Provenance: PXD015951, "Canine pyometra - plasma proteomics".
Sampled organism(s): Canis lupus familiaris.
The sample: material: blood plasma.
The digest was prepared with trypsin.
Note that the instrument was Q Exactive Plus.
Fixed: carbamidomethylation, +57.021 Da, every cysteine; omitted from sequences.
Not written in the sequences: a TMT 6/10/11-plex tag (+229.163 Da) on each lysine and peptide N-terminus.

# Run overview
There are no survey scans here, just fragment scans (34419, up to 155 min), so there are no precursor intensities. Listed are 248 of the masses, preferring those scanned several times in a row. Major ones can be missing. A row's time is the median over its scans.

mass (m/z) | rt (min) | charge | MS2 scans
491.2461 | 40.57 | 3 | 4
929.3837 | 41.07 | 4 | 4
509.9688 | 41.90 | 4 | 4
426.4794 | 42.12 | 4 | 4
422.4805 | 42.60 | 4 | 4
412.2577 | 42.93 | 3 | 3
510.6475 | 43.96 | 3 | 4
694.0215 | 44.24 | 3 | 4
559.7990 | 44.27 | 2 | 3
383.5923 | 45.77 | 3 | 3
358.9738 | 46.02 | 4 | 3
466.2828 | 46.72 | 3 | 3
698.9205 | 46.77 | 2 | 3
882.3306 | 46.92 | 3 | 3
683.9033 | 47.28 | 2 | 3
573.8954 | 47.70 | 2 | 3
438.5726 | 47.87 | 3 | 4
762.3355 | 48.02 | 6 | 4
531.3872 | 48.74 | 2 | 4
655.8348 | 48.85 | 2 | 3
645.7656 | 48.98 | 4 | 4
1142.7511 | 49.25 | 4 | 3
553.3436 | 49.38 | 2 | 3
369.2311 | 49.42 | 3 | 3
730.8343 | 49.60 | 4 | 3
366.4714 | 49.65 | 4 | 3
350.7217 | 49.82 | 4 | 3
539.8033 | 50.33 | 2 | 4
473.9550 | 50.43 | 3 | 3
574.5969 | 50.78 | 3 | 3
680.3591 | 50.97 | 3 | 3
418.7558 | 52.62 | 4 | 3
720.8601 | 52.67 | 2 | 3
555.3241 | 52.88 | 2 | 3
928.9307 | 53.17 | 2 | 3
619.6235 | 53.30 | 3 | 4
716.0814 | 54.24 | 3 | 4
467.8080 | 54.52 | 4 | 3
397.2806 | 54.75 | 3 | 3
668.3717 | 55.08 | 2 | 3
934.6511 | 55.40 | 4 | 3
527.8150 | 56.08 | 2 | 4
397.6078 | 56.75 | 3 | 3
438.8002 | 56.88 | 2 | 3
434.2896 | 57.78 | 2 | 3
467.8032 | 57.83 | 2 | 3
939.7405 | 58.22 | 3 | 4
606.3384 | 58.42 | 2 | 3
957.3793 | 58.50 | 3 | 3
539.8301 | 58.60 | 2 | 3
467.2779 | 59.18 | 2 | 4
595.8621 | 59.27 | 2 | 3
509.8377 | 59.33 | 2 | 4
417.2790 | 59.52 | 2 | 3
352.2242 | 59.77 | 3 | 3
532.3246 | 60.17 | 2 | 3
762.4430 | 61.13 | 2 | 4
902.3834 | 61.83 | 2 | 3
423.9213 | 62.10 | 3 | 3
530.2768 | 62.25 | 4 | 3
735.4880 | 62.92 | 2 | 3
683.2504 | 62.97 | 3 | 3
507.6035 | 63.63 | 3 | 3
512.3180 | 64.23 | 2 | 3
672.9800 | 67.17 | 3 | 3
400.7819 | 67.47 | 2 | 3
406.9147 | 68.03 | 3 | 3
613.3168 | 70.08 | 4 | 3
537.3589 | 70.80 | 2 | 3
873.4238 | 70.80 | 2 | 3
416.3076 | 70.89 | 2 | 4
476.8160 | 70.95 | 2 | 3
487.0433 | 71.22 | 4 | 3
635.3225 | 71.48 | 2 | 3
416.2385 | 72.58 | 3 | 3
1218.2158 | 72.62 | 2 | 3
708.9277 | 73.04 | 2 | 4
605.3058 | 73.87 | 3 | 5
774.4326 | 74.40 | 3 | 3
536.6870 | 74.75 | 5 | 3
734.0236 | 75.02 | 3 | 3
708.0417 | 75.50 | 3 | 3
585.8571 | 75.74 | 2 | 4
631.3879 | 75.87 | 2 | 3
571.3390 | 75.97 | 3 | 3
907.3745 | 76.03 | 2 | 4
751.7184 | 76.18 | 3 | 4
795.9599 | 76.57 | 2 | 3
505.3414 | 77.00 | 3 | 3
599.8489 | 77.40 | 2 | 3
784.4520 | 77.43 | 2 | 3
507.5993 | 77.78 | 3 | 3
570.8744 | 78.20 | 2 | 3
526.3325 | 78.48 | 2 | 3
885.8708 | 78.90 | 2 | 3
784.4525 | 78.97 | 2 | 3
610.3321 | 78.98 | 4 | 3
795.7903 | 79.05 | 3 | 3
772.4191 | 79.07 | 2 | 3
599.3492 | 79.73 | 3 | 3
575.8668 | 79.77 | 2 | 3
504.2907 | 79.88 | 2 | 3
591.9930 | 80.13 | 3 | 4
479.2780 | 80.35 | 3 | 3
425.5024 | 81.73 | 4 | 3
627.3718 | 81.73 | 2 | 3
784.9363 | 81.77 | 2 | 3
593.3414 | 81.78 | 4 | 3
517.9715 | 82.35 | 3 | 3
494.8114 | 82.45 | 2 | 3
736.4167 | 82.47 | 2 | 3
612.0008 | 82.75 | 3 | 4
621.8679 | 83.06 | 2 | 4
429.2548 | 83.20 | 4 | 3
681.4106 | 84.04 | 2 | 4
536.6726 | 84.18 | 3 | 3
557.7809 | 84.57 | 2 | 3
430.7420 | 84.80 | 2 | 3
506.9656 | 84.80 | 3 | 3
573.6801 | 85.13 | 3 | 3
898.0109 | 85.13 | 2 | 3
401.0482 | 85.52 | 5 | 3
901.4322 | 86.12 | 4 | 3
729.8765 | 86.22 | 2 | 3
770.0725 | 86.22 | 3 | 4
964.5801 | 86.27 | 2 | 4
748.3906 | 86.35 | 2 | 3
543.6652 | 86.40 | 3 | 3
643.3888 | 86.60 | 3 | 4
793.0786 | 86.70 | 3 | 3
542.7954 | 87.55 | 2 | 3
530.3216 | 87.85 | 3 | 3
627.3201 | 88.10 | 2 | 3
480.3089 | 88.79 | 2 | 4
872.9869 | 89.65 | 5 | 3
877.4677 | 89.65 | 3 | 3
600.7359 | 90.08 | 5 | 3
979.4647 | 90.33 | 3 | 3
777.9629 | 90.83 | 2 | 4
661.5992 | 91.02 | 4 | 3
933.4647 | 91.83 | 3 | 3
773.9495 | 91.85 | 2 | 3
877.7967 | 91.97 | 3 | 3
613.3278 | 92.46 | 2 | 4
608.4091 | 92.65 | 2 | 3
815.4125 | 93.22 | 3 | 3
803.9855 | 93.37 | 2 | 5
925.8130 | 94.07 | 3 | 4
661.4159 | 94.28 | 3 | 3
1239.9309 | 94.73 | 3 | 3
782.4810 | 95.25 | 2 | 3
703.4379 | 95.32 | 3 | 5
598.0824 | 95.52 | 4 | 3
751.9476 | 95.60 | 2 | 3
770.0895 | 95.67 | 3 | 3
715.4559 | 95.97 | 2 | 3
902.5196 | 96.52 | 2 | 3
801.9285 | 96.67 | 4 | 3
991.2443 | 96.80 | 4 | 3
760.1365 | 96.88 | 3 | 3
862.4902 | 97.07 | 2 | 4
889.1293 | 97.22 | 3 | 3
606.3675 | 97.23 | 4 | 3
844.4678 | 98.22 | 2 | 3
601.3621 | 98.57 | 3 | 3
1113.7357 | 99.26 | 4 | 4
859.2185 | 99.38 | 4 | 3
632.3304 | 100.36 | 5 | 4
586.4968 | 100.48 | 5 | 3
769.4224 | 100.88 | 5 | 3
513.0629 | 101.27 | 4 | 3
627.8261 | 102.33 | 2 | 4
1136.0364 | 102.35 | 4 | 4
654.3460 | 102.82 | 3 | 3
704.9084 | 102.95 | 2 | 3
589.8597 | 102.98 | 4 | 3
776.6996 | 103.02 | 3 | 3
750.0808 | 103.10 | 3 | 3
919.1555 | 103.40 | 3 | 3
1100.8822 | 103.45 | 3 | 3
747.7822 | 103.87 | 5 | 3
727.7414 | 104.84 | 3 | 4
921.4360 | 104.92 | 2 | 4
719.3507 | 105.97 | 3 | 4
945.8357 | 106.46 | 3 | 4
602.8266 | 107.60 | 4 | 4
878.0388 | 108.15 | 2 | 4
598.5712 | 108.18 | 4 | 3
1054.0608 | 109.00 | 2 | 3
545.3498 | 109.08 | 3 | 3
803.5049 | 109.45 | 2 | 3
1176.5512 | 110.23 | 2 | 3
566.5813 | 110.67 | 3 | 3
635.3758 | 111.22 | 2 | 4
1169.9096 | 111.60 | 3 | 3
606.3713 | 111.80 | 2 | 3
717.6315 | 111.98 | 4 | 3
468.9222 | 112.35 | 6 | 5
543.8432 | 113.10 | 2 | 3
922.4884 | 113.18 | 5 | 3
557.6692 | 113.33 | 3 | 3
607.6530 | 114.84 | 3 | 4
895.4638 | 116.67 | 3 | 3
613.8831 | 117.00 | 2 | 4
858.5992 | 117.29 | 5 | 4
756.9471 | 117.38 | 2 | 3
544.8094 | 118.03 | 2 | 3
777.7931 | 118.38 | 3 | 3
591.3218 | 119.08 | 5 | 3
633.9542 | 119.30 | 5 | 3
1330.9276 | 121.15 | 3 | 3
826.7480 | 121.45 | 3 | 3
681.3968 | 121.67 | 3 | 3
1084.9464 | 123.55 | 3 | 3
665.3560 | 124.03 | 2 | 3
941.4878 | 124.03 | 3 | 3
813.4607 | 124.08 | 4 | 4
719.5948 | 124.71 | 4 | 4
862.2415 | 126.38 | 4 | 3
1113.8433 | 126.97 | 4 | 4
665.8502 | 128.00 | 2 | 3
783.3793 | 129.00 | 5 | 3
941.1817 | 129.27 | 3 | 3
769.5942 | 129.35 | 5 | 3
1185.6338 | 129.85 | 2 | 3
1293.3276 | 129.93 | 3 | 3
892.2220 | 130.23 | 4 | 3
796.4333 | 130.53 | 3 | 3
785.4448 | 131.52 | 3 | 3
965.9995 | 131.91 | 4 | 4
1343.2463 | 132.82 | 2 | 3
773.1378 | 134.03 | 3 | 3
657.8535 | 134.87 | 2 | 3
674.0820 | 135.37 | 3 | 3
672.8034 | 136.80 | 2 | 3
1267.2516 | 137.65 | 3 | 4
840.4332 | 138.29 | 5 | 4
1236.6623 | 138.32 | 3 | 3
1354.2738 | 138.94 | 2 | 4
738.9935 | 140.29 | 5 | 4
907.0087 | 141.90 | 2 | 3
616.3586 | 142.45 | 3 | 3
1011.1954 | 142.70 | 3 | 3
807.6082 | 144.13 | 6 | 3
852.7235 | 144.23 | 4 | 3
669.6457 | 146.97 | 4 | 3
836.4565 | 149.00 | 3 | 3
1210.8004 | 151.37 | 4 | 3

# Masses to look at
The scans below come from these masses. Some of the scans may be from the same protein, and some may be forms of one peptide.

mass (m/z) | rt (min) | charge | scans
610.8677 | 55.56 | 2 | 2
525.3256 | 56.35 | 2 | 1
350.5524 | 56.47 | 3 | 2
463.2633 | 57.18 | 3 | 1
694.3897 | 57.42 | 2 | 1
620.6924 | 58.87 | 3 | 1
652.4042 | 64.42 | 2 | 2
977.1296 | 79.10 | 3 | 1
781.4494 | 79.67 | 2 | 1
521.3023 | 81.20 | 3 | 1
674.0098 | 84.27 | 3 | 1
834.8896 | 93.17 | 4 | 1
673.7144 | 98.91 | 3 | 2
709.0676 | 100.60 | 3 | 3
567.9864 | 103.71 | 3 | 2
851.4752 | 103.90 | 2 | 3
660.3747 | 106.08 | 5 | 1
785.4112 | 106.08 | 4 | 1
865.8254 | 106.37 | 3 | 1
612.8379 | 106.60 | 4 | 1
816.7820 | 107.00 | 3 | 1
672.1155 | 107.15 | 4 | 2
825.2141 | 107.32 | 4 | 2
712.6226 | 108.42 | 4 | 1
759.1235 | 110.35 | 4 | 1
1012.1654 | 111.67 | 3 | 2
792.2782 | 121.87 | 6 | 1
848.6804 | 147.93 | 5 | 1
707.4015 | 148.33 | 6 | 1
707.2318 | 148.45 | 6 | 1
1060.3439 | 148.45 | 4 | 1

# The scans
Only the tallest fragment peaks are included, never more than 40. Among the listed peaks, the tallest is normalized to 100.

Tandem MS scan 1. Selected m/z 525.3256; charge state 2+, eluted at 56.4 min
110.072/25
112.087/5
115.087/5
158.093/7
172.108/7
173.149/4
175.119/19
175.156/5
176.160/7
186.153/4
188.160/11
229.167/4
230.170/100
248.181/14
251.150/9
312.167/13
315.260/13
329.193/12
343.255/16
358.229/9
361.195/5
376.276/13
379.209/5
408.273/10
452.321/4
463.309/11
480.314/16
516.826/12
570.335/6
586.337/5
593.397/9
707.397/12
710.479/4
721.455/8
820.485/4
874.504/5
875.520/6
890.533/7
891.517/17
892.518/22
Top candidate: LHLQPGR
Assignment confidence: secure
Protein: Inter-alpha-trypsin inhibitor heavy chain 2 (ITIH2, A0A8C0LRI0)
Peak labels:
- 110.072: imm. H
- 112.087: imm. R-NH3
- 158.093: y1-NH3+
- 175.119: y1+
- 230.170: tag ion
- 312.167: y3-NH3+
- 315.260: a1+
- 329.193: y3+
- 343.255: b1+
- 379.209: internal-HLQ
- 452.321: a2+
- 480.314: b2+
- 570.335: y5+
- 593.397: b3+
- 707.397: y6+
- 721.455: b4+

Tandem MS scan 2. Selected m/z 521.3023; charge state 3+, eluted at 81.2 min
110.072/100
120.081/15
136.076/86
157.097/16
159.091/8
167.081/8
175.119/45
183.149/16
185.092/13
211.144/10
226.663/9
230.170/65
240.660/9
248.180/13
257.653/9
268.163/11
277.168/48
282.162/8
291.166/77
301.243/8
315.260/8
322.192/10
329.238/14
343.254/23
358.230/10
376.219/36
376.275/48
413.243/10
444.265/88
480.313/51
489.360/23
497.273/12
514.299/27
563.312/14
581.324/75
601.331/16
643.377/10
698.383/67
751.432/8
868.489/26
Top candidate: VN(deam)HIGLPSPIER
Assignment confidence: secure
Protein: Ig-like domain-containing protein (A0A8I3RZV0)
Peak labels:
- 110.072: imm. H
- 157.097: internal-PS-CO
- 167.081: internal-PS-H2O
- 175.119: y1+
- 183.149: internal-LP-CO
- 185.092: internal-PS
- 211.144: internal-LP
- 230.170: tag ion
- 257.653: y4++
- 282.162: b3-H2O++
- 291.166: b3++
- 301.243: a1+
- 329.238: b1+
- 376.219: b5++
- 444.265: b2+
- 497.273: y4-NH3+
- 514.299: y4+
- 563.312: b3-H2O+
- 581.324: b3+
- 601.331: y5+
- 698.383: y6+
- 751.432: b5+
- 868.489: y8+

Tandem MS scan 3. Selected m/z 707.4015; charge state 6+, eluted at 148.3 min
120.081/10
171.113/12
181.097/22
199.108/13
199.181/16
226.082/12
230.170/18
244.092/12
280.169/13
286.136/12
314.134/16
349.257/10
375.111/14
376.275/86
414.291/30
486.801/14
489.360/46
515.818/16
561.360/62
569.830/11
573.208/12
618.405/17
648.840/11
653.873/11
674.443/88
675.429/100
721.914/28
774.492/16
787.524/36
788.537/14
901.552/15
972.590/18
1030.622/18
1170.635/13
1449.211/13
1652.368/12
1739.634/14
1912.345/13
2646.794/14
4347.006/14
Top candidate: AIFILNEANNLGLLDPESVSLIILVSDGDPTVGELK with an M+2 precursor
Assignment confidence: probable
Protein: Inter-alpha-trypsin inhibitor heavy chain 2 (ITIH2, A0A8C0LRI0)
Peak labels:
- 120.081: imm. F
- 171.113: internal-LG
- 181.097: internal-PT-H2O
- 199.108: internal-PT
- 226.082: internal-NE-H2O
- 230.170: tag ion
- 244.092: internal-NE
- 314.134: internal-PES
- 376.275: y1+
- 414.291: b2+
- 486.801: y7++
- 489.360: y2+
- 561.360: b3+
- 618.405: y3+
- 674.443: b4+
- 675.429: y4+
- 774.492: y5+
- 787.524: b5+
- 972.590: y7+
- 1030.622: b7+

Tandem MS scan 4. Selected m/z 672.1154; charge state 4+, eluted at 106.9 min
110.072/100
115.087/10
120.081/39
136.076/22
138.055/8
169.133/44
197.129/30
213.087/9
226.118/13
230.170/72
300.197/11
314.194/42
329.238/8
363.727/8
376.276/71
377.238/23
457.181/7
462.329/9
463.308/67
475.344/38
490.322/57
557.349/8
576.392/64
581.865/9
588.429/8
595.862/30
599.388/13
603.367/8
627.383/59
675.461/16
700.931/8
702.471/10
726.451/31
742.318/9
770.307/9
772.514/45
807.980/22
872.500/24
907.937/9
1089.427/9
Top candidate: FLHVPDTFDGHFDGVPVISK
Assignment confidence: secure
Protein: Inter-alpha-trypsin inhibitor heavy chain 2 (ITIH2, A0A8C0LRI0)
Peak labels:
- 110.072: imm. H
- 120.081: imm. F
- 169.133: internal-VP-CO
- 197.129: internal-VP
- 213.087: internal-PD
- 230.170: tag ion
- 314.194: b3++
- 363.727: b4++
- 376.276: y1+
- 377.238: b1+
- 457.181: internal-FDGH
- 462.329: a2+
- 463.308: y2+
- 490.322: b2+
- 576.392: y3+
- 599.388: a3+
- 627.383: b3+
- 675.461: y4+
- 726.451: b4+
- 772.514: y5+
- 907.937: b14++

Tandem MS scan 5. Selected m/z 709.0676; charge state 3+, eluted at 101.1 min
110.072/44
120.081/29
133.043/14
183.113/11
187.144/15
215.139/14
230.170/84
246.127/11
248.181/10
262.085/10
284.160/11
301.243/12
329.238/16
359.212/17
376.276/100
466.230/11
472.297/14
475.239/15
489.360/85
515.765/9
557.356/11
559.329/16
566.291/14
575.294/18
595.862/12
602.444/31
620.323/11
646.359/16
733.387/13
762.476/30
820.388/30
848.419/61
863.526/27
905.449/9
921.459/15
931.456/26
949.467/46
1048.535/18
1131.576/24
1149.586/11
Top candidate: ELSSSDTVTLTCLIK
Assignment confidence: secure
Protein: Ig-like domain-containing protein (A0A8I3RZV0)
Peak labels:
- 133.043: imm. C(cam)
- 187.144: internal-TL-CO
- 215.139: internal-TL
- 230.170: tag ion
- 262.085: internal-TC
- 359.212: b1+
- 376.276: y1+
- 472.297: b2+
- 489.360: y2+
- 559.329: b3+
- 602.444: y3+
- 646.359: b4+
- 733.387: b5+
- 762.476: y4+
- 848.419: b6+
- 863.526: y5+
- 931.456: b7-H2O+
- 949.467: b7+
- 1048.535: b8+
- 1131.576: b9-H2O+
- 1149.586: b9+

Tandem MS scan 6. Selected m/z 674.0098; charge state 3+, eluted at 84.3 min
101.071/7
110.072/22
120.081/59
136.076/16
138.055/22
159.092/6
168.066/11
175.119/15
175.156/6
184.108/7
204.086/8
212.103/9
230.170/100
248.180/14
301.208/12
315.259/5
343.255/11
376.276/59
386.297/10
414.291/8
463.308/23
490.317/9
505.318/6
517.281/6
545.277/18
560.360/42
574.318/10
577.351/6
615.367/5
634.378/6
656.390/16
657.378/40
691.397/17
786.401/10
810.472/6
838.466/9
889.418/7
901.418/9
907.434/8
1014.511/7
Top candidate: AEDQFSVIDFNHNVR
Assignment confidence: secure
Protein: Inter-alpha-trypsin inhibitor heavy chain 2 (ITIH2, A0A8C0LRI0)
Peak labels:
- 101.071: imm. Q
- 110.072: imm. H
- 120.081: imm. F
- 175.119: y1+
- 230.170: tag ion
- 301.208: b1+
- 517.281: a3+
- 545.277: b3+
- 786.401: y6+
- 889.418: b6-H2O+
- 907.434: b6+
- 1014.511: y8+
Probable second peptide in the scan: ALYGGFTM(ox)QNEANK [z=3] - y1+ 376.276, b2+ 414.291, y2+ 490.317, b3+ 577.351, b4+ 634.378, b5+ 691.397, b6+ 838.466

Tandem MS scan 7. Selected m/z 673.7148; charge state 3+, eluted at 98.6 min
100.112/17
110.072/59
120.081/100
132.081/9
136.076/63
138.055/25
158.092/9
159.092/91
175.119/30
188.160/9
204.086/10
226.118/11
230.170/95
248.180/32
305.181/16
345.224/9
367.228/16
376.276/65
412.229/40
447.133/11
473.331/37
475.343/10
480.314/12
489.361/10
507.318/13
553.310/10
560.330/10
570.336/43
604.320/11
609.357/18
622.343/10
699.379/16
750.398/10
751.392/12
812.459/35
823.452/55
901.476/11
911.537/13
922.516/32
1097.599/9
Top candidate: HLEVDVWVIEPQGIR
Assignment confidence: secure
Protein: Inter-alpha-trypsin inhibitor heavy chain 2 (ITIH2, A0A8C0LRI0)
Peak labels:
- 110.072: imm. H
- 158.092: y1-NH3+
- 159.092: imm. W
- 175.119: y1+
- 226.118: internal-PQ
- 230.170: tag ion
- 305.181: b3++
- 345.224: y3+
- 367.228: b1+
- 412.229: b5++
- 480.314: b2+
- 553.310: y5-NH3+
- 570.336: y5+
- 609.357: b3+
- 699.379: y6+
- 812.459: y7+
- 823.452: b5+
- 911.537: y8+
- 922.516: b6+
- 1097.599: y9+

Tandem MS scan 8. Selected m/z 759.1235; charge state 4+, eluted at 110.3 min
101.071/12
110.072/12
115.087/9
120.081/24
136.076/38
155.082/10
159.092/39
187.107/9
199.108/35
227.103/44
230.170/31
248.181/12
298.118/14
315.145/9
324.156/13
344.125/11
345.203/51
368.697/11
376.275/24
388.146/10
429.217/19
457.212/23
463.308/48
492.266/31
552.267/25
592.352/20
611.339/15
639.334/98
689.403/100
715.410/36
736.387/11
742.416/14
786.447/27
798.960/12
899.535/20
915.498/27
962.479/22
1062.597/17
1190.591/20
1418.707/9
Top candidate: DFFPPEIDVEWQSNGQPEPESK
Assignment confidence: probable
Protein: Ig-like domain-containing protein (A0A8I3RZV0)
Peak labels:
- 101.071: imm. Q
- 120.081: imm. F
- 159.092: imm. W
- 199.108: internal-PE-CO
- 227.103: internal-PE
- 230.170: tag ion
- 315.145: internal-WQ
- 324.156: internal-PPE
- 376.275: y1+
- 463.308: y2+
- 492.266: b2+
- 552.267: internal-PPEID
- 592.352: y3+
- 611.339: a3+
- 639.334: b3+
- 689.403: y4+
- 736.387: b4+
- 915.498: y6+
- 962.479: b6+
- 1190.591: b8+
- 1418.707: b10+

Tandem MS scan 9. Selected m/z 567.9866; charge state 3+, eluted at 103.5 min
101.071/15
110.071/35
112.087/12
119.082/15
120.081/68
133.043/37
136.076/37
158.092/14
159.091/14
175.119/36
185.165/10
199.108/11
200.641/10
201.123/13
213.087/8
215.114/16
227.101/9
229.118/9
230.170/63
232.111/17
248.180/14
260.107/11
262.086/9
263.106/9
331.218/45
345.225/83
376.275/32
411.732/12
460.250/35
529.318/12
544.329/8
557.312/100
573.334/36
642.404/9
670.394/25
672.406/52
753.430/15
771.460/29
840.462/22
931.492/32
Top candidate: TPEITCVVLDLGR
Assignment confidence: secure
Protein: Ig-like domain-containing protein (A0A8I3RZV0)
Peak labels:
- 112.087: imm. R-NH3
- 133.043: imm. C(cam)
- 158.092: y1-NH3+
- 175.119: y1+
- 199.108: internal-PE-CO
- 201.123: internal-LD-CO
- 215.114: y2-NH3+
- 227.101: internal-PE
- 229.118: internal-LD
- 230.170: tag ion
- 232.111: internal-CV-CO
- 260.107: internal-CV
- 262.086: internal-TC
- 331.218: b1+
- 345.225: y3+
- 460.250: y4+
- 529.318: a3+
- 557.312: b3+
- 573.334: y5+
- 642.404: a4+
- 670.394: b4+
- 672.406: y6+
- 753.430: b5-H2O+
- 931.492: b6+

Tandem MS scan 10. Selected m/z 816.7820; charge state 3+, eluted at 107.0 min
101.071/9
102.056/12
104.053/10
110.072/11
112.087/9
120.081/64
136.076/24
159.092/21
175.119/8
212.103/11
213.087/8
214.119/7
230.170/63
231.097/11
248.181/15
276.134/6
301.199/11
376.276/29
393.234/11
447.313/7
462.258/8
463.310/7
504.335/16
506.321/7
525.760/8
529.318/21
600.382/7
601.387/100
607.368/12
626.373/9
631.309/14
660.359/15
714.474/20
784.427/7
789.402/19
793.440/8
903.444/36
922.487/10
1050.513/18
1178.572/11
Top candidate: ALDMENFQTEVNILPGAK
Assignment confidence: secure
Protein: Inter-alpha-trypsin inhibitor heavy chain 2 (ITIH2, A0A8C0LRI0)
Peak labels:
- 101.071: imm. Q
- 102.056: imm. E
- 104.053: imm. M
- 120.081: imm. F
- 213.087: internal-TE-H2O
- 214.119: internal-VN
- 230.170: tag ion
- 231.097: internal-TE
- 276.134: internal-FQ
- 301.199: y4++
- 376.276: y1+
- 447.313: y2+
- 504.335: y3+
- 529.318: b3+
- 601.387: y4+
- 660.359: b4+
- 714.474: y5+
- 789.402: b5+
- 903.444: b6+
- 1050.513: b7+
- 1178.572: b8+

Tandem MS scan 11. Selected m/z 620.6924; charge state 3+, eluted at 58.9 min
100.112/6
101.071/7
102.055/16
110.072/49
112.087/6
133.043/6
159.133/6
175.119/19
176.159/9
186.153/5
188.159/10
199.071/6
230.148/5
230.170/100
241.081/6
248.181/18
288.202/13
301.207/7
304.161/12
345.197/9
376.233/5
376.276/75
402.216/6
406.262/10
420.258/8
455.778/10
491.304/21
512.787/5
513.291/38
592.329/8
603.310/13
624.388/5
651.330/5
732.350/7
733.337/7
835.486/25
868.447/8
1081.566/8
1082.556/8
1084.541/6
Top candidate: DKHADPNFTK
Assignment confidence: secure
Protein: Inter-alpha-trypsin inhibitor heavy chain 2 (ITIH2, A0A8C0LRI0)
Peak labels:
- 110.072: imm. H
- 230.170: tag ion
- 345.197: b1+
- 376.276: y1+
- 420.258: b3++
- 455.778: b4++
- 513.291: b5++
- 624.388: y3+
- 835.486: y5+

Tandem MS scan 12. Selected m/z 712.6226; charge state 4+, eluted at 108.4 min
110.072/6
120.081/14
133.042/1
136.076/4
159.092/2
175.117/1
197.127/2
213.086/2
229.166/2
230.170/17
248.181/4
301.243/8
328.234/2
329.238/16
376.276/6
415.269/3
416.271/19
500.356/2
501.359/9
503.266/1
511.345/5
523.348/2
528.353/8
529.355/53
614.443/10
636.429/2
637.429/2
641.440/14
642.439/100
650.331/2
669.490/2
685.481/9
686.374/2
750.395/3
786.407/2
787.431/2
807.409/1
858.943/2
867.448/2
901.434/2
Top candidate: TILDDLRAEDQFSVIDFNHNVR with an M+1 precursor
Assignment confidence: favoured
Protein: Inter-alpha-trypsin inhibitor heavy chain 2 (ITIH2, A0A8C0LRI0), if the peptide is right
Peak labels:
- 110.072: imm. H
- 120.081: imm. F
- 175.117: y1+
- 230.170: tag ion
- 686.374: b10++
- 750.395: b11++
- 786.407: y6+
- 787.431: b5+
- 858.943: b13-NH3++
- 867.448: b13++
- 901.434: y7+

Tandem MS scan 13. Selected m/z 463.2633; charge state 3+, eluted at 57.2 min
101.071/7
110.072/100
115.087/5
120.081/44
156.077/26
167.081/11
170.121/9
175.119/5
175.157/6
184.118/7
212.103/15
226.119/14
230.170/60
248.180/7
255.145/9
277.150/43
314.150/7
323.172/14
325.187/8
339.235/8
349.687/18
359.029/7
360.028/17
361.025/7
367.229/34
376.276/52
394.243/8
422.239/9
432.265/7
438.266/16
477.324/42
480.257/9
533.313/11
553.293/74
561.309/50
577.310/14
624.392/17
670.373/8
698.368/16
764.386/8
Relative to scan 11, the neutral mass is about 472.29 Da lighter. Shared peaks include that scan's y1+ and y3+. Shifted by that mass, divided by the ion's charge: that scan's b3++ to 184.118 (b1++ here), b5++ to 277.150 (b3++ here).
Top candidate: HADPNFTK
Assignment confidence: secure
Protein: Inter-alpha-trypsin inhibitor heavy chain 2 (ITIH2, A0A8C0LRI0)
Peak labels:
- 110.072: imm. H
- 120.081: imm. F
- 184.118: b1++
- 212.103: internal-PN
- 230.170: tag ion
- 277.150: b3++
- 339.235: a1+
- 367.229: b1+
- 376.276: y1+
- 438.266: b2+
- 477.324: y2+
- 553.293: b3+
- 624.392: y3+
- 764.386: b5+

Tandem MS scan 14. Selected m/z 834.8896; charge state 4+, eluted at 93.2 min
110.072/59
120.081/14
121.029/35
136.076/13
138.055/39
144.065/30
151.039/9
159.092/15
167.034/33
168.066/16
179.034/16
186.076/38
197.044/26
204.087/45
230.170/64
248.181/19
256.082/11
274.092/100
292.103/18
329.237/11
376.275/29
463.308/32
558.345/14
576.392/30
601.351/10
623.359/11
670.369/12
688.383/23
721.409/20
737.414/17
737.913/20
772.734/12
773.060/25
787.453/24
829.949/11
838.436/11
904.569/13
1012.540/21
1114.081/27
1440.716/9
Top candidate: unidentified

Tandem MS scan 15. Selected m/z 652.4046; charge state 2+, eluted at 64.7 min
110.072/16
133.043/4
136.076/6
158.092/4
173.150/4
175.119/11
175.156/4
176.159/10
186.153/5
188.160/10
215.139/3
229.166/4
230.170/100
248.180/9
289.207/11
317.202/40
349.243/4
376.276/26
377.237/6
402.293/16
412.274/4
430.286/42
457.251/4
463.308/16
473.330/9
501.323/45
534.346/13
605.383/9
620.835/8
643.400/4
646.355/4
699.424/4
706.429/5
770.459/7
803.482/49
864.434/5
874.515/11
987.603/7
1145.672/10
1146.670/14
Top candidate: SLAPTAASK
Assignment confidence: secure
Protein: Inter-alpha-trypsin inhibitor heavy chain 2 (ITIH2, A0A8C0LRI0)
Peak labels:
- 230.170: tag ion
- 289.207: a1+
- 317.202: b1+
- 376.276: y1+
- 402.293: a2+
- 412.274: b2-H2O+
- 430.286: b2+
- 463.308: y2+
- 473.330: a3+
- 501.323: b3+
- 534.346: y3+
- 605.383: y4+
- 643.400: parent-H2O++
- 699.424: b5+
- 706.429: y5+
- 770.459: b6+
- 803.482: y6+
- 874.515: y7+
- 987.603: y8+

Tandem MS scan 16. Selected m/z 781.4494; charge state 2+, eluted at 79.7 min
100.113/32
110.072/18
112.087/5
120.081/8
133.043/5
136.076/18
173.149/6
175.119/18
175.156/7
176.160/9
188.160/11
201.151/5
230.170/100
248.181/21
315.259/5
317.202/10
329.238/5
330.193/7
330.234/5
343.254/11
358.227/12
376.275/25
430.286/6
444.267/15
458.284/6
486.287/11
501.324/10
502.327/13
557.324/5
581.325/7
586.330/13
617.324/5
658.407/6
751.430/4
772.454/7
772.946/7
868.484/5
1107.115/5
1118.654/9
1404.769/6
Same neutral mass as scan 2, in a different charge state, but 2 min earlier. Recurring here: that scan's b1+, b2+, b3+, b5+, y1+ and y8+.
Top candidate: VN(deam)HIGLPSPIER
Assignment confidence: secure
Protein: Ig-like domain-containing protein (A0A8I3RZV0)
Peak labels:
- 110.072: imm. H
- 112.087: imm. R-NH3
- 175.119: y1+
- 230.170: tag ion
- 329.238: b1+
- 444.267: b2+
- 581.325: b3+
- 617.324: y11++
- 751.430: b5+
- 772.454: parent-H2O++
- 772.946: parent-NH3++
- 868.484: y8+

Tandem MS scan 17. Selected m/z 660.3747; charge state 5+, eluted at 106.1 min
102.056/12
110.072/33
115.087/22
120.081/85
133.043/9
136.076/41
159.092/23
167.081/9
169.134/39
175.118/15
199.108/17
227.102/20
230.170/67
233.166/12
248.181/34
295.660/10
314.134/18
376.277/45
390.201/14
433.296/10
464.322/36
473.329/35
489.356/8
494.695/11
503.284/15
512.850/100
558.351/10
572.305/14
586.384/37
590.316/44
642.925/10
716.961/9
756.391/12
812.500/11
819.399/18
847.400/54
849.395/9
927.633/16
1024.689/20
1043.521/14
Top candidate: CISPCPVPESLGGPSVFIFPPKPK
Assignment confidence: probable
Protein: Ig-like domain-containing protein (A0A8I3RZV0)
Peak labels:
- 102.056: imm. E
- 120.081: imm. F
- 133.043: imm. C(cam)
- 199.108: internal-PE-CO
- 227.102: internal-PE
- 230.170: tag ion
- 314.134: internal-PES
- 376.277: y1+
- 390.201: b1+
- 464.322: y4++
- 473.329: y2+
- 503.284: b2+
- 512.850: y5++
- 572.305: b3-H2O+
- 586.384: y6++
- 590.316: b3+
- 642.925: y7++
- 819.399: a5+
- 847.400: b5+
- 927.633: y4+
- 1024.689: y5+
- 1043.521: b7+

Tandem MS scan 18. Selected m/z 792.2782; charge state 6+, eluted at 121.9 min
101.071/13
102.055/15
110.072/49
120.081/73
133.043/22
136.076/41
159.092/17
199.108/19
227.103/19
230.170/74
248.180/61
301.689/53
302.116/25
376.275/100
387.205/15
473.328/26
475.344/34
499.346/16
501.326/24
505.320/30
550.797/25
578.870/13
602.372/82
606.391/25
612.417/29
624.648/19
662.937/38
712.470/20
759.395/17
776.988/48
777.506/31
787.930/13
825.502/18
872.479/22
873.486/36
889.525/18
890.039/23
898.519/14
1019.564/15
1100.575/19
Top candidate: no reliable match

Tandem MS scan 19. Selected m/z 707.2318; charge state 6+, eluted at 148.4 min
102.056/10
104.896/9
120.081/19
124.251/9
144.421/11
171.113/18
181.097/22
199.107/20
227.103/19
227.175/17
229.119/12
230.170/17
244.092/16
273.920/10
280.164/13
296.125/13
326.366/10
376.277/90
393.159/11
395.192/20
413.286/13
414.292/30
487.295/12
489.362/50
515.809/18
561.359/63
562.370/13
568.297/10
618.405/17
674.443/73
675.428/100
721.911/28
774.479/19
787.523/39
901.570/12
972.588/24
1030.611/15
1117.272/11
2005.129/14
Top candidate: AIFILNEANNLGLLDPESVSLIILVSDGDPTVGELK with an M+1 precursor
Assignment confidence: uncertain
Other candidates: AIFILNEANN(deam)LGLLDPESVSLIILVSDGDPTVGELK - outside chance; AIFILNEAN(deam)NLGLLDPESVSLIILVSDGDPTVGELK - outside chance
Either deamidation, or the instrument picked a heavier isotope.
Protein: Inter-alpha-trypsin inhibitor heavy chain 2 (ITIH2, A0A8C0LRI0)
Peak labels, taking the likeliest candidate:
- 102.056: imm. E
- 120.081: imm. F
- 171.113: internal-LG
- 181.097: internal-PT-H2O
- 199.107: internal-PT
- 227.103: internal-PE
- 227.175: internal-IL
- 229.119: internal-LD
- 230.170: tag ion
- 244.092: internal-NE
- 376.277: y1+
- 414.292: b2+
- 489.362: y2+
- 561.359: b3+
- 618.405: y3+
- 674.443: b4+
- 675.428: y4+
- 774.479: y5+
- 787.523: b5+
- 901.570: b6+
- 972.588: y7+
- 1030.611: b7+

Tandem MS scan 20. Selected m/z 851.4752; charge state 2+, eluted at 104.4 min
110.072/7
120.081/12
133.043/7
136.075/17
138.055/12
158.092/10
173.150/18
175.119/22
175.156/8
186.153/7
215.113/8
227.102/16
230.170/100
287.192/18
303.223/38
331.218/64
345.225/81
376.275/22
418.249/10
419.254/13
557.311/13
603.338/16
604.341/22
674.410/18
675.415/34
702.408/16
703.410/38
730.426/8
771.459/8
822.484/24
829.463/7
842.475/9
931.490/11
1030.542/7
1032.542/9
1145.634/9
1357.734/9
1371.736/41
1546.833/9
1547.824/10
Same neutral mass as scan 9, in a different charge state. The peaks in common include that scan's b1+, b3+, b6+, y1+ and y3+.
Top candidate: TPEITCVVLDLGR
Assignment confidence: secure
Protein: Ig-like domain-containing protein (A0A8I3RZV0)
Peak labels:
- 133.043: imm. C(cam)
- 158.092: y1-NH3+
- 175.119: y1+
- 215.113: y2-NH3+
- 227.102: internal-PE
- 230.170: tag ion
- 303.223: a1+
- 331.218: b1+
- 345.225: y3+
- 557.311: b3+
- 771.459: b5+
- 842.475: parent-H2O++
- 931.490: b6+
- 1030.542: b7+
- 1032.542: y9+
- 1145.634: y10+
- 1357.734: b10+
- 1371.736: y12+

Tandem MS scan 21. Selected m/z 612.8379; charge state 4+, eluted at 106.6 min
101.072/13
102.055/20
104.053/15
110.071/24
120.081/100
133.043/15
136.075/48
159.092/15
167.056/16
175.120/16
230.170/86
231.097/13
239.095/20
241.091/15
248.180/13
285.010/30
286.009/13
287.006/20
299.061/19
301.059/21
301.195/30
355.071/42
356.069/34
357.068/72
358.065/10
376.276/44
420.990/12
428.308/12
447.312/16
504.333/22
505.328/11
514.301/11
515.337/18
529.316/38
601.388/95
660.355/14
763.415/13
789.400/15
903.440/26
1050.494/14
The same neutral mass as scan 10, at another charge and at about the same time. The peaks in common include scan 10's b4+, b5+, b6+, y1+, y2+, y3+, y4+ and y4++.
Top candidate: ALDMENFQTEVNILPGAK
Assignment confidence: secure
Protein: Inter-alpha-trypsin inhibitor heavy chain 2 (ITIH2, A0A8C0LRI0)
Peak labels:
- 101.072: imm. Q
- 102.055: imm. E
- 104.053: imm. M
- 120.081: imm. F
- 230.170: tag ion
- 301.195: y4++
- 376.276: y1+
- 447.312: y2+
- 504.333: y3+
- 529.316: b3+
- 601.388: y4+
- 660.355: b4+
- 789.400: b5+
- 903.440: b6+

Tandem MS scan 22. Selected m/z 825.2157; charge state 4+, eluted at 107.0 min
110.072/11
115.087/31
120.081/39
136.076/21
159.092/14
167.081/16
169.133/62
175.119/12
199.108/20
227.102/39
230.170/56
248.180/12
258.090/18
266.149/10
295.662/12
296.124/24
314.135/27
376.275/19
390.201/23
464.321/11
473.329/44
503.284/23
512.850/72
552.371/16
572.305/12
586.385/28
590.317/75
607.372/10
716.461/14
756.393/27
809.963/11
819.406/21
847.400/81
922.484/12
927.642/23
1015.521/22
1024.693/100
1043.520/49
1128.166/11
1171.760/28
Same neutral mass as scan 17, in a different charge state. The peaks in common include scan 17's b7+, y1+, y2+, y4+, y4++, y5+, y5++ and y6++.
Top candidate: CISPCPVPESLGGPSVFIFPPKPK
Assignment confidence: probable
Protein: Ig-like domain-containing protein (A0A8I3RZV0)
Peak labels:
- 120.081: imm. F
- 199.108: internal-PE-CO
- 227.102: internal-PE
- 230.170: tag ion
- 258.090: internal-PC
- 296.124: internal-PES-H2O
- 314.135: internal-PES
- 376.275: y1+
- 390.201: b1+
- 464.321: y4++
- 473.329: y2+
- 503.284: b2+
- 512.850: y5++
- 552.371: internal-PPK
- 572.305: b3-H2O+
- 586.385: y6++
- 590.317: b3+
- 716.461: y8++
- 819.406: a5+
- 847.400: b5+
- 927.642: y4+
- 1015.521: a7+
- 1024.693: y5+
- 1043.520: b7+
- 1128.166: y17++
- 1171.760: y6+

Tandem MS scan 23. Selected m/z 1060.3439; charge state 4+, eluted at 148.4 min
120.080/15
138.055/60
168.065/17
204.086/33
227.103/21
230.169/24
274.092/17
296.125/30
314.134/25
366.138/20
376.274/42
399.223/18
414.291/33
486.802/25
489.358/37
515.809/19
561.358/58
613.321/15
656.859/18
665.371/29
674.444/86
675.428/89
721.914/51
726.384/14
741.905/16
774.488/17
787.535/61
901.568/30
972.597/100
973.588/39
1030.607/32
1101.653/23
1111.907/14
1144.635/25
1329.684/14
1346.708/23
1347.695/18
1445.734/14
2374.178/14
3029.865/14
Top candidate: AIFILNEANNLGLLDPESVSLIILVSDGDPTVGELK with an M+1 precursor
Assignment confidence: probable
Protein: Inter-alpha-trypsin inhibitor heavy chain 2 (ITIH2, A0A8C0LRI0)
Peak labels:
- 120.080: imm. F
- 227.103: internal-PE
- 230.169: tag ion
- 296.125: internal-PES-H2O
- 314.134: internal-PES
- 376.274: y1+
- 399.223: internal-GLLD
- 414.291: b2+
- 486.802: y7++
- 489.358: y2+
- 561.358: b3+
- 613.321: internal-PESVSL
- 674.444: b4+
- 675.428: y4+
- 774.488: y5+
- 787.535: b5+
- 901.568: b6+
- 972.597: y7+
- 1030.607: b7+
- 1101.653: b8+
- 1144.635: y9+
- 1329.684: y11-NH3+
- 1346.708: y11+

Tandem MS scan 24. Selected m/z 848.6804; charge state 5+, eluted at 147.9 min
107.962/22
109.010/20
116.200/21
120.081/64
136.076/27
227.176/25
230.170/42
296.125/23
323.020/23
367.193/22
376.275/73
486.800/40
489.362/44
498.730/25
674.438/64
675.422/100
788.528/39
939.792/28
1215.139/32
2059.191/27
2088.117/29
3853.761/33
Top candidate: AIFILNEANNLGLLDPESVSLIILVSDGDPTVGELK with an M+2 precursor
Assignment confidence: uncertain
Protein: Inter-alpha-trypsin inhibitor heavy chain 2 (ITIH2, A0A8C0LRI0), if the peptide is right
Peak labels:
- 120.081: imm. F
- 227.176: internal-IL
- 230.170: tag ion
- 376.275: y1+
- 486.800: y7++
- 489.362: y2+
- 674.438: b4+
- 675.422: y4+

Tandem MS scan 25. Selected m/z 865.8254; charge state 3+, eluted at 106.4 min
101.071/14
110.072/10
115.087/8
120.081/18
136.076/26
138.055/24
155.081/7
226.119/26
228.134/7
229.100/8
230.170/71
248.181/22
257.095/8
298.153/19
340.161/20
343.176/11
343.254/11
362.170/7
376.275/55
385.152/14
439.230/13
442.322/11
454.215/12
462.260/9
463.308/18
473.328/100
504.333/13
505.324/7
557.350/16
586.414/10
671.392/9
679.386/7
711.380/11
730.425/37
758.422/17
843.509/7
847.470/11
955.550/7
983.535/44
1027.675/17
Top candidate: LVN(deam)NSPQPQNVVFDVQIPK
Assignment confidence: probable
Protein: Inter-alpha-trypsin inhibitor heavy chain 2 (ITIH2, A0A8C0LRI0)
Peak labels:
- 101.071: imm. Q
- 120.081: imm. F
- 230.170: tag ion
- 340.161: internal-PQN
- 343.254: b1+
- 362.170: internal-VFD
- 376.275: y1+
- 439.230: internal-PQNV
- 442.322: b2+
- 473.328: y2+
- 557.350: b3+
- 586.414: y3+
- 671.392: b4+
- 730.425: a5+
- 758.422: b5+
- 983.535: b7+

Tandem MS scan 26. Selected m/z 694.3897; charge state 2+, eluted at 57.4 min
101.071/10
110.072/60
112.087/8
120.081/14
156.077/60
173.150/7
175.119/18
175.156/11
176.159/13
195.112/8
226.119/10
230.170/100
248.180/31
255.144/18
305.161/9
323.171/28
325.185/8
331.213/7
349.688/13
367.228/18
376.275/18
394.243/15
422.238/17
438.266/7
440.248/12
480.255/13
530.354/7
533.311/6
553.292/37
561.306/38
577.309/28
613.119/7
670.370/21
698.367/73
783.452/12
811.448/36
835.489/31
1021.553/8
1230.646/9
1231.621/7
Same neutral mass as scan 13, in a different charge state and at about the same time. Recurring here: that scan's b1+, b2+, b3+ and y1+.
Top candidate: HADPNFTK
Assignment confidence: probable
Protein: Inter-alpha-trypsin inhibitor heavy chain 2 (ITIH2, A0A8C0LRI0)
Peak labels:
- 110.072: imm. H
- 120.081: imm. F
- 230.170: tag ion
- 367.228: b1+
- 376.275: y1+
- 438.266: b2+
- 553.292: b3+
- 835.489: y5+
- 1021.553: y7+

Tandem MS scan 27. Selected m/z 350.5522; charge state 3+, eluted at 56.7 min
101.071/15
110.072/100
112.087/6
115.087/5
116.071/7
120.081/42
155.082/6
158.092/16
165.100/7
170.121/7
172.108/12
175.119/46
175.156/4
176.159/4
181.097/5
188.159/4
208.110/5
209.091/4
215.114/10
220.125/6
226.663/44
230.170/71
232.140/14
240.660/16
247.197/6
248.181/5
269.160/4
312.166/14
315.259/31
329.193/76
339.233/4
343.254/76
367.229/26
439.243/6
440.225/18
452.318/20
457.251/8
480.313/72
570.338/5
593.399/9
Same neutral mass as scan 1, in a different charge state and at about the same time. Recurring here: that scan's b1+, b2+, b3+, y1+, y3+ and y5+.
Top candidate: LHLQPGR
Assignment confidence: secure
Protein: Inter-alpha-trypsin inhibitor heavy chain 2 (ITIH2, A0A8C0LRI0)
Peak labels:
- 101.071: imm. Q
- 110.072: imm. H
- 112.087: imm. R-NH3
- 155.082: internal-PG
- 158.092: y1-NH3+
- 165.100: y3++
- 175.119: y1+
- 215.114: y2-NH3+
- 230.170: tag ion
- 232.140: y2+
- 240.660: b2++
- 312.166: y3-NH3+
- 315.259: a1+
- 329.193: y3+
- 343.254: b1+
- 439.243: y4-H2O+
- 440.225: y4-NH3+
- 452.318: a2+
- 457.251: y4+
- 480.313: b2+
- 570.338: y5+
- 593.399: b3+

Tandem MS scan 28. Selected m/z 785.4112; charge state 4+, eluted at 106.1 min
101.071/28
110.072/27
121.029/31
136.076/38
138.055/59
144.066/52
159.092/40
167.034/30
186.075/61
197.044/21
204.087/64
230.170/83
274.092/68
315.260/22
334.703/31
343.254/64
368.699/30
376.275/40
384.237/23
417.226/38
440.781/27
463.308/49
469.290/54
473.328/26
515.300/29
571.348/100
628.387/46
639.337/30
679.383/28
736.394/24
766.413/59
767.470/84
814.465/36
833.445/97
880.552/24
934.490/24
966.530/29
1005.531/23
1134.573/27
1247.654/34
Top candidate: no peptide assigned

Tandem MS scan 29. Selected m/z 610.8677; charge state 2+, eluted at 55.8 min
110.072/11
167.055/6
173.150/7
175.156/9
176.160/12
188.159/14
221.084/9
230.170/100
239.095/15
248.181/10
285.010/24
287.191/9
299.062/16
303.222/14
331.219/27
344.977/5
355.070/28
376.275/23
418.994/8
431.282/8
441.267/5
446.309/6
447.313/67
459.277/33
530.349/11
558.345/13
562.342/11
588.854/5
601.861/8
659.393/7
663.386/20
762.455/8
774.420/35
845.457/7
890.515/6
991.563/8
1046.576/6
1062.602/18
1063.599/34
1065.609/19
Top candidate: TQVTDAK
Assignment confidence: secure
Protein: Inter-alpha-trypsin inhibitor heavy chain 2 (ITIH2, A0A8C0LRI0)
Peak labels:
- 230.170: tag ion
- 303.222: a1+
- 331.219: b1+
- 376.275: y1+
- 431.282: a2+
- 441.267: b2-H2O+
- 447.313: y2+
- 459.277: b2+
- 530.349: a3+
- 558.345: b3+
- 562.342: y3+
- 601.861: parent-H2O++
- 659.393: b4+
- 663.386: y4+
- 762.455: y5+
- 774.420: b5+
- 845.457: b6+
- 890.515: y6+

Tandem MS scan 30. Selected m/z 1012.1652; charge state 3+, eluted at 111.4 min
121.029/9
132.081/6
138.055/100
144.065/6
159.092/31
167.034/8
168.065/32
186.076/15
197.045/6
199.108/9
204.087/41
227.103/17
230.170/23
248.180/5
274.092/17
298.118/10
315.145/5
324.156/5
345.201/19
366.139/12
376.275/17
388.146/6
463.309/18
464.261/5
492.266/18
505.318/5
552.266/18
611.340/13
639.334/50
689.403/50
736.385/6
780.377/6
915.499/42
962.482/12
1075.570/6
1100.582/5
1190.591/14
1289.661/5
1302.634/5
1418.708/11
Relative to scan 8, this peptide measures about 1.01 Da heavier. Recurring here: scan 8's b4+, b6+, b8+, b10+, y1+, y2+, y4+ and y6+.
Top candidate: DFFPPEIDVEWQSN(deam)GQPEPESK
Assignment confidence: probable
Protein: Ig-like domain-containing protein (A0A8I3RZV0)
Peak labels:
- 159.092: imm. W
- 199.108: internal-PE-CO
- 227.103: internal-PE
- 230.170: tag ion
- 315.145: internal-WQ
- 324.156: internal-PPE
- 345.201: b1+
- 376.275: y1+
- 388.146: internal-QSN(deam)G
- 463.309: y2+
- 492.266: b2+
- 552.266: internal-PPEID
- 611.340: a3+
- 639.334: b3+
- 689.403: y4+
- 736.385: b4+
- 915.499: y6+
- 962.482: b6+
- 1075.570: b7+
- 1100.582: y8+
- 1190.591: b8+
- 1289.661: b9+
- 1302.634: y10+
- 1418.708: b10+

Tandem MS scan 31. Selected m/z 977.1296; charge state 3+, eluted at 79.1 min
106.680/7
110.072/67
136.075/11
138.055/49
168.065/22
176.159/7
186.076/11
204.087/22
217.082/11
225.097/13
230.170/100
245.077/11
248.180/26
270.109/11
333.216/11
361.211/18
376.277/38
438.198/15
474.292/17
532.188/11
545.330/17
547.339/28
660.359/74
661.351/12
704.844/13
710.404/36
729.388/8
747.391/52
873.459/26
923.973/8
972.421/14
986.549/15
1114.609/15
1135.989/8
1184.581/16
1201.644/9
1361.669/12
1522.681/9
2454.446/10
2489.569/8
Top candidate: MLADSPPQDHSCCSGALYYGNK
Assignment confidence: secure
Protein: Inter-alpha-trypsin inhibitor heavy chain 2 (ITIH2, A0A8C0LRI0)
Peak labels:
- 110.072: imm. H
- 136.075: imm. Y
- 225.097: internal-HS
- 230.170: tag ion
- 333.216: a1+
- 361.211: b1+
- 376.277: y1+
- 438.198: internal-PPQD
- 474.292: b2+
- 545.330: b3+
- 547.339: y3+
- 660.359: b4+
- 704.844: b11++
- 710.404: y4+
- 729.388: b5-H2O+
- 747.391: b5+
- 873.459: y5+
- 972.421: b16++
- 986.549: y6+
- 1114.609: y8+
- 1184.581: b9+
- 1201.644: y9+
- 1361.669: y10+

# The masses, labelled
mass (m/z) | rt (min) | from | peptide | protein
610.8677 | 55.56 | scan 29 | TQVTDAK | ITIH2
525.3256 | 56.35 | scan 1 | LHLQPGR | ITIH2
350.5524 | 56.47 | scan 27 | LHLQPGR | ITIH2
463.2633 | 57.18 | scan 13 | HADPNFTK | ITIH2
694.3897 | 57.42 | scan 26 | HADPNFTK | ITIH2
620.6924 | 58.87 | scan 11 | DKHADPNFTK | ITIH2
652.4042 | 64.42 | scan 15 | SLAPTAASK | ITIH2
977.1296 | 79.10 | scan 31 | MLADSPPQDHSCCSGALYYGNK | ITIH2
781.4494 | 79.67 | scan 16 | VN(deam)HIGLPSPIER | Ig-like domain-containing protein (A0A8I3RZV0)
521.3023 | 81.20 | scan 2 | VN(deam)HIGLPSPIER | Ig-like domain-containing protein (A0A8I3RZV0)
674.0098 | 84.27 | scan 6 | AEDQFSVIDFNHNVR | ITIH2
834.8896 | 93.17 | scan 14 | unlabelled | -
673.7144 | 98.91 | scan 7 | HLEVDVWVIEPQGIR | ITIH2
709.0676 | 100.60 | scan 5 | ELSSSDTVTLTCLIK | Ig-like domain-containing protein (A0A8I3RZV0)
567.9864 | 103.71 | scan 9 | TPEITCVVLDLGR | Ig-like domain-containing protein (A0A8I3RZV0)
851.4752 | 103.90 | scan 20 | TPEITCVVLDLGR | Ig-like domain-containing protein (A0A8I3RZV0)
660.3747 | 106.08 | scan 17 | CISPCPVPESLGGPSVFIFPPKPK | Ig-like domain-containing protein (A0A8I3RZV0)
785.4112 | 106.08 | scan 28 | unlabelled | -
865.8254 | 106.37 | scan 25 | LVN(deam)NSPQPQNVVFDVQIPK | ITIH2
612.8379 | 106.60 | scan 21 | ALDMENFQTEVNILPGAK | ITIH2
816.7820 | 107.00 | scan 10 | ALDMENFQTEVNILPGAK | ITIH2
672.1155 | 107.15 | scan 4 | FLHVPDTFDGHFDGVPVISK | ITIH2
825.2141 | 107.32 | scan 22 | CISPCPVPESLGGPSVFIFPPKPK | Ig-like domain-containing protein (A0A8I3RZV0)
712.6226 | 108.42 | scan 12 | TILDDLRAEDQFSVIDFNHNVR with an M+1 precursor (uncertain) | ITIH2, if the peptide is right
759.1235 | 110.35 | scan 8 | DFFPPEIDVEWQSNGQPEPESK | Ig-like domain-containing protein (A0A8I3RZV0)
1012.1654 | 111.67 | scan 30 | DFFPPEIDVEWQSN(deam)GQPEPESK | Ig-like domain-containing protein (A0A8I3RZV0)
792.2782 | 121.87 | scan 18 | unlabelled | -
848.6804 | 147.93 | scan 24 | AIFILNEANNLGLLDPESVSLIILVSDGDPTVGELK with an M+2 precursor (only a guess) | ITIH2, if the peptide is right
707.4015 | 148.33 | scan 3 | AIFILNEANNLGLLDPESVSLIILVSDGDPTVGELK with an M+2 precursor | ITIH2
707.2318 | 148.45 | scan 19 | AIFILNEANNLGLLDPESVSLIILVSDGDPTVGELK with an M+1 precursor (uncertain) | ITIH2
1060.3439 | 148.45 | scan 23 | AIFILNEANNLGLLDPESVSLIILVSDGDPTVGELK with an M+1 precursor | ITIH2

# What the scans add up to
- Scans 1, 3, 4, 6, 7, 10, 11, 13, 15, 19, 21, 23, 25, 26, 27, 29 and 31: 12 peptides of Inter-alpha-trypsin inhibitor heavy chain 2 (ITIH2, A0A8C0LRI0). These scans cover residues 94-112, 159-176, 198-204, 208-242, 342-356, 368-374, 395-430, 572-581, 597-605 and 639-660 of its 946 residues. Scans 12 and 24 may belong here too.
- Scans 2, 5, 8, 9, 16, 17, 20, 22 and 30: 5 peptides of Ig-like domain-containing protein (A0A8I3RZV0). These scans cover residues 239-262, 270-282, 337-348 and 371-407 of its 464 residues.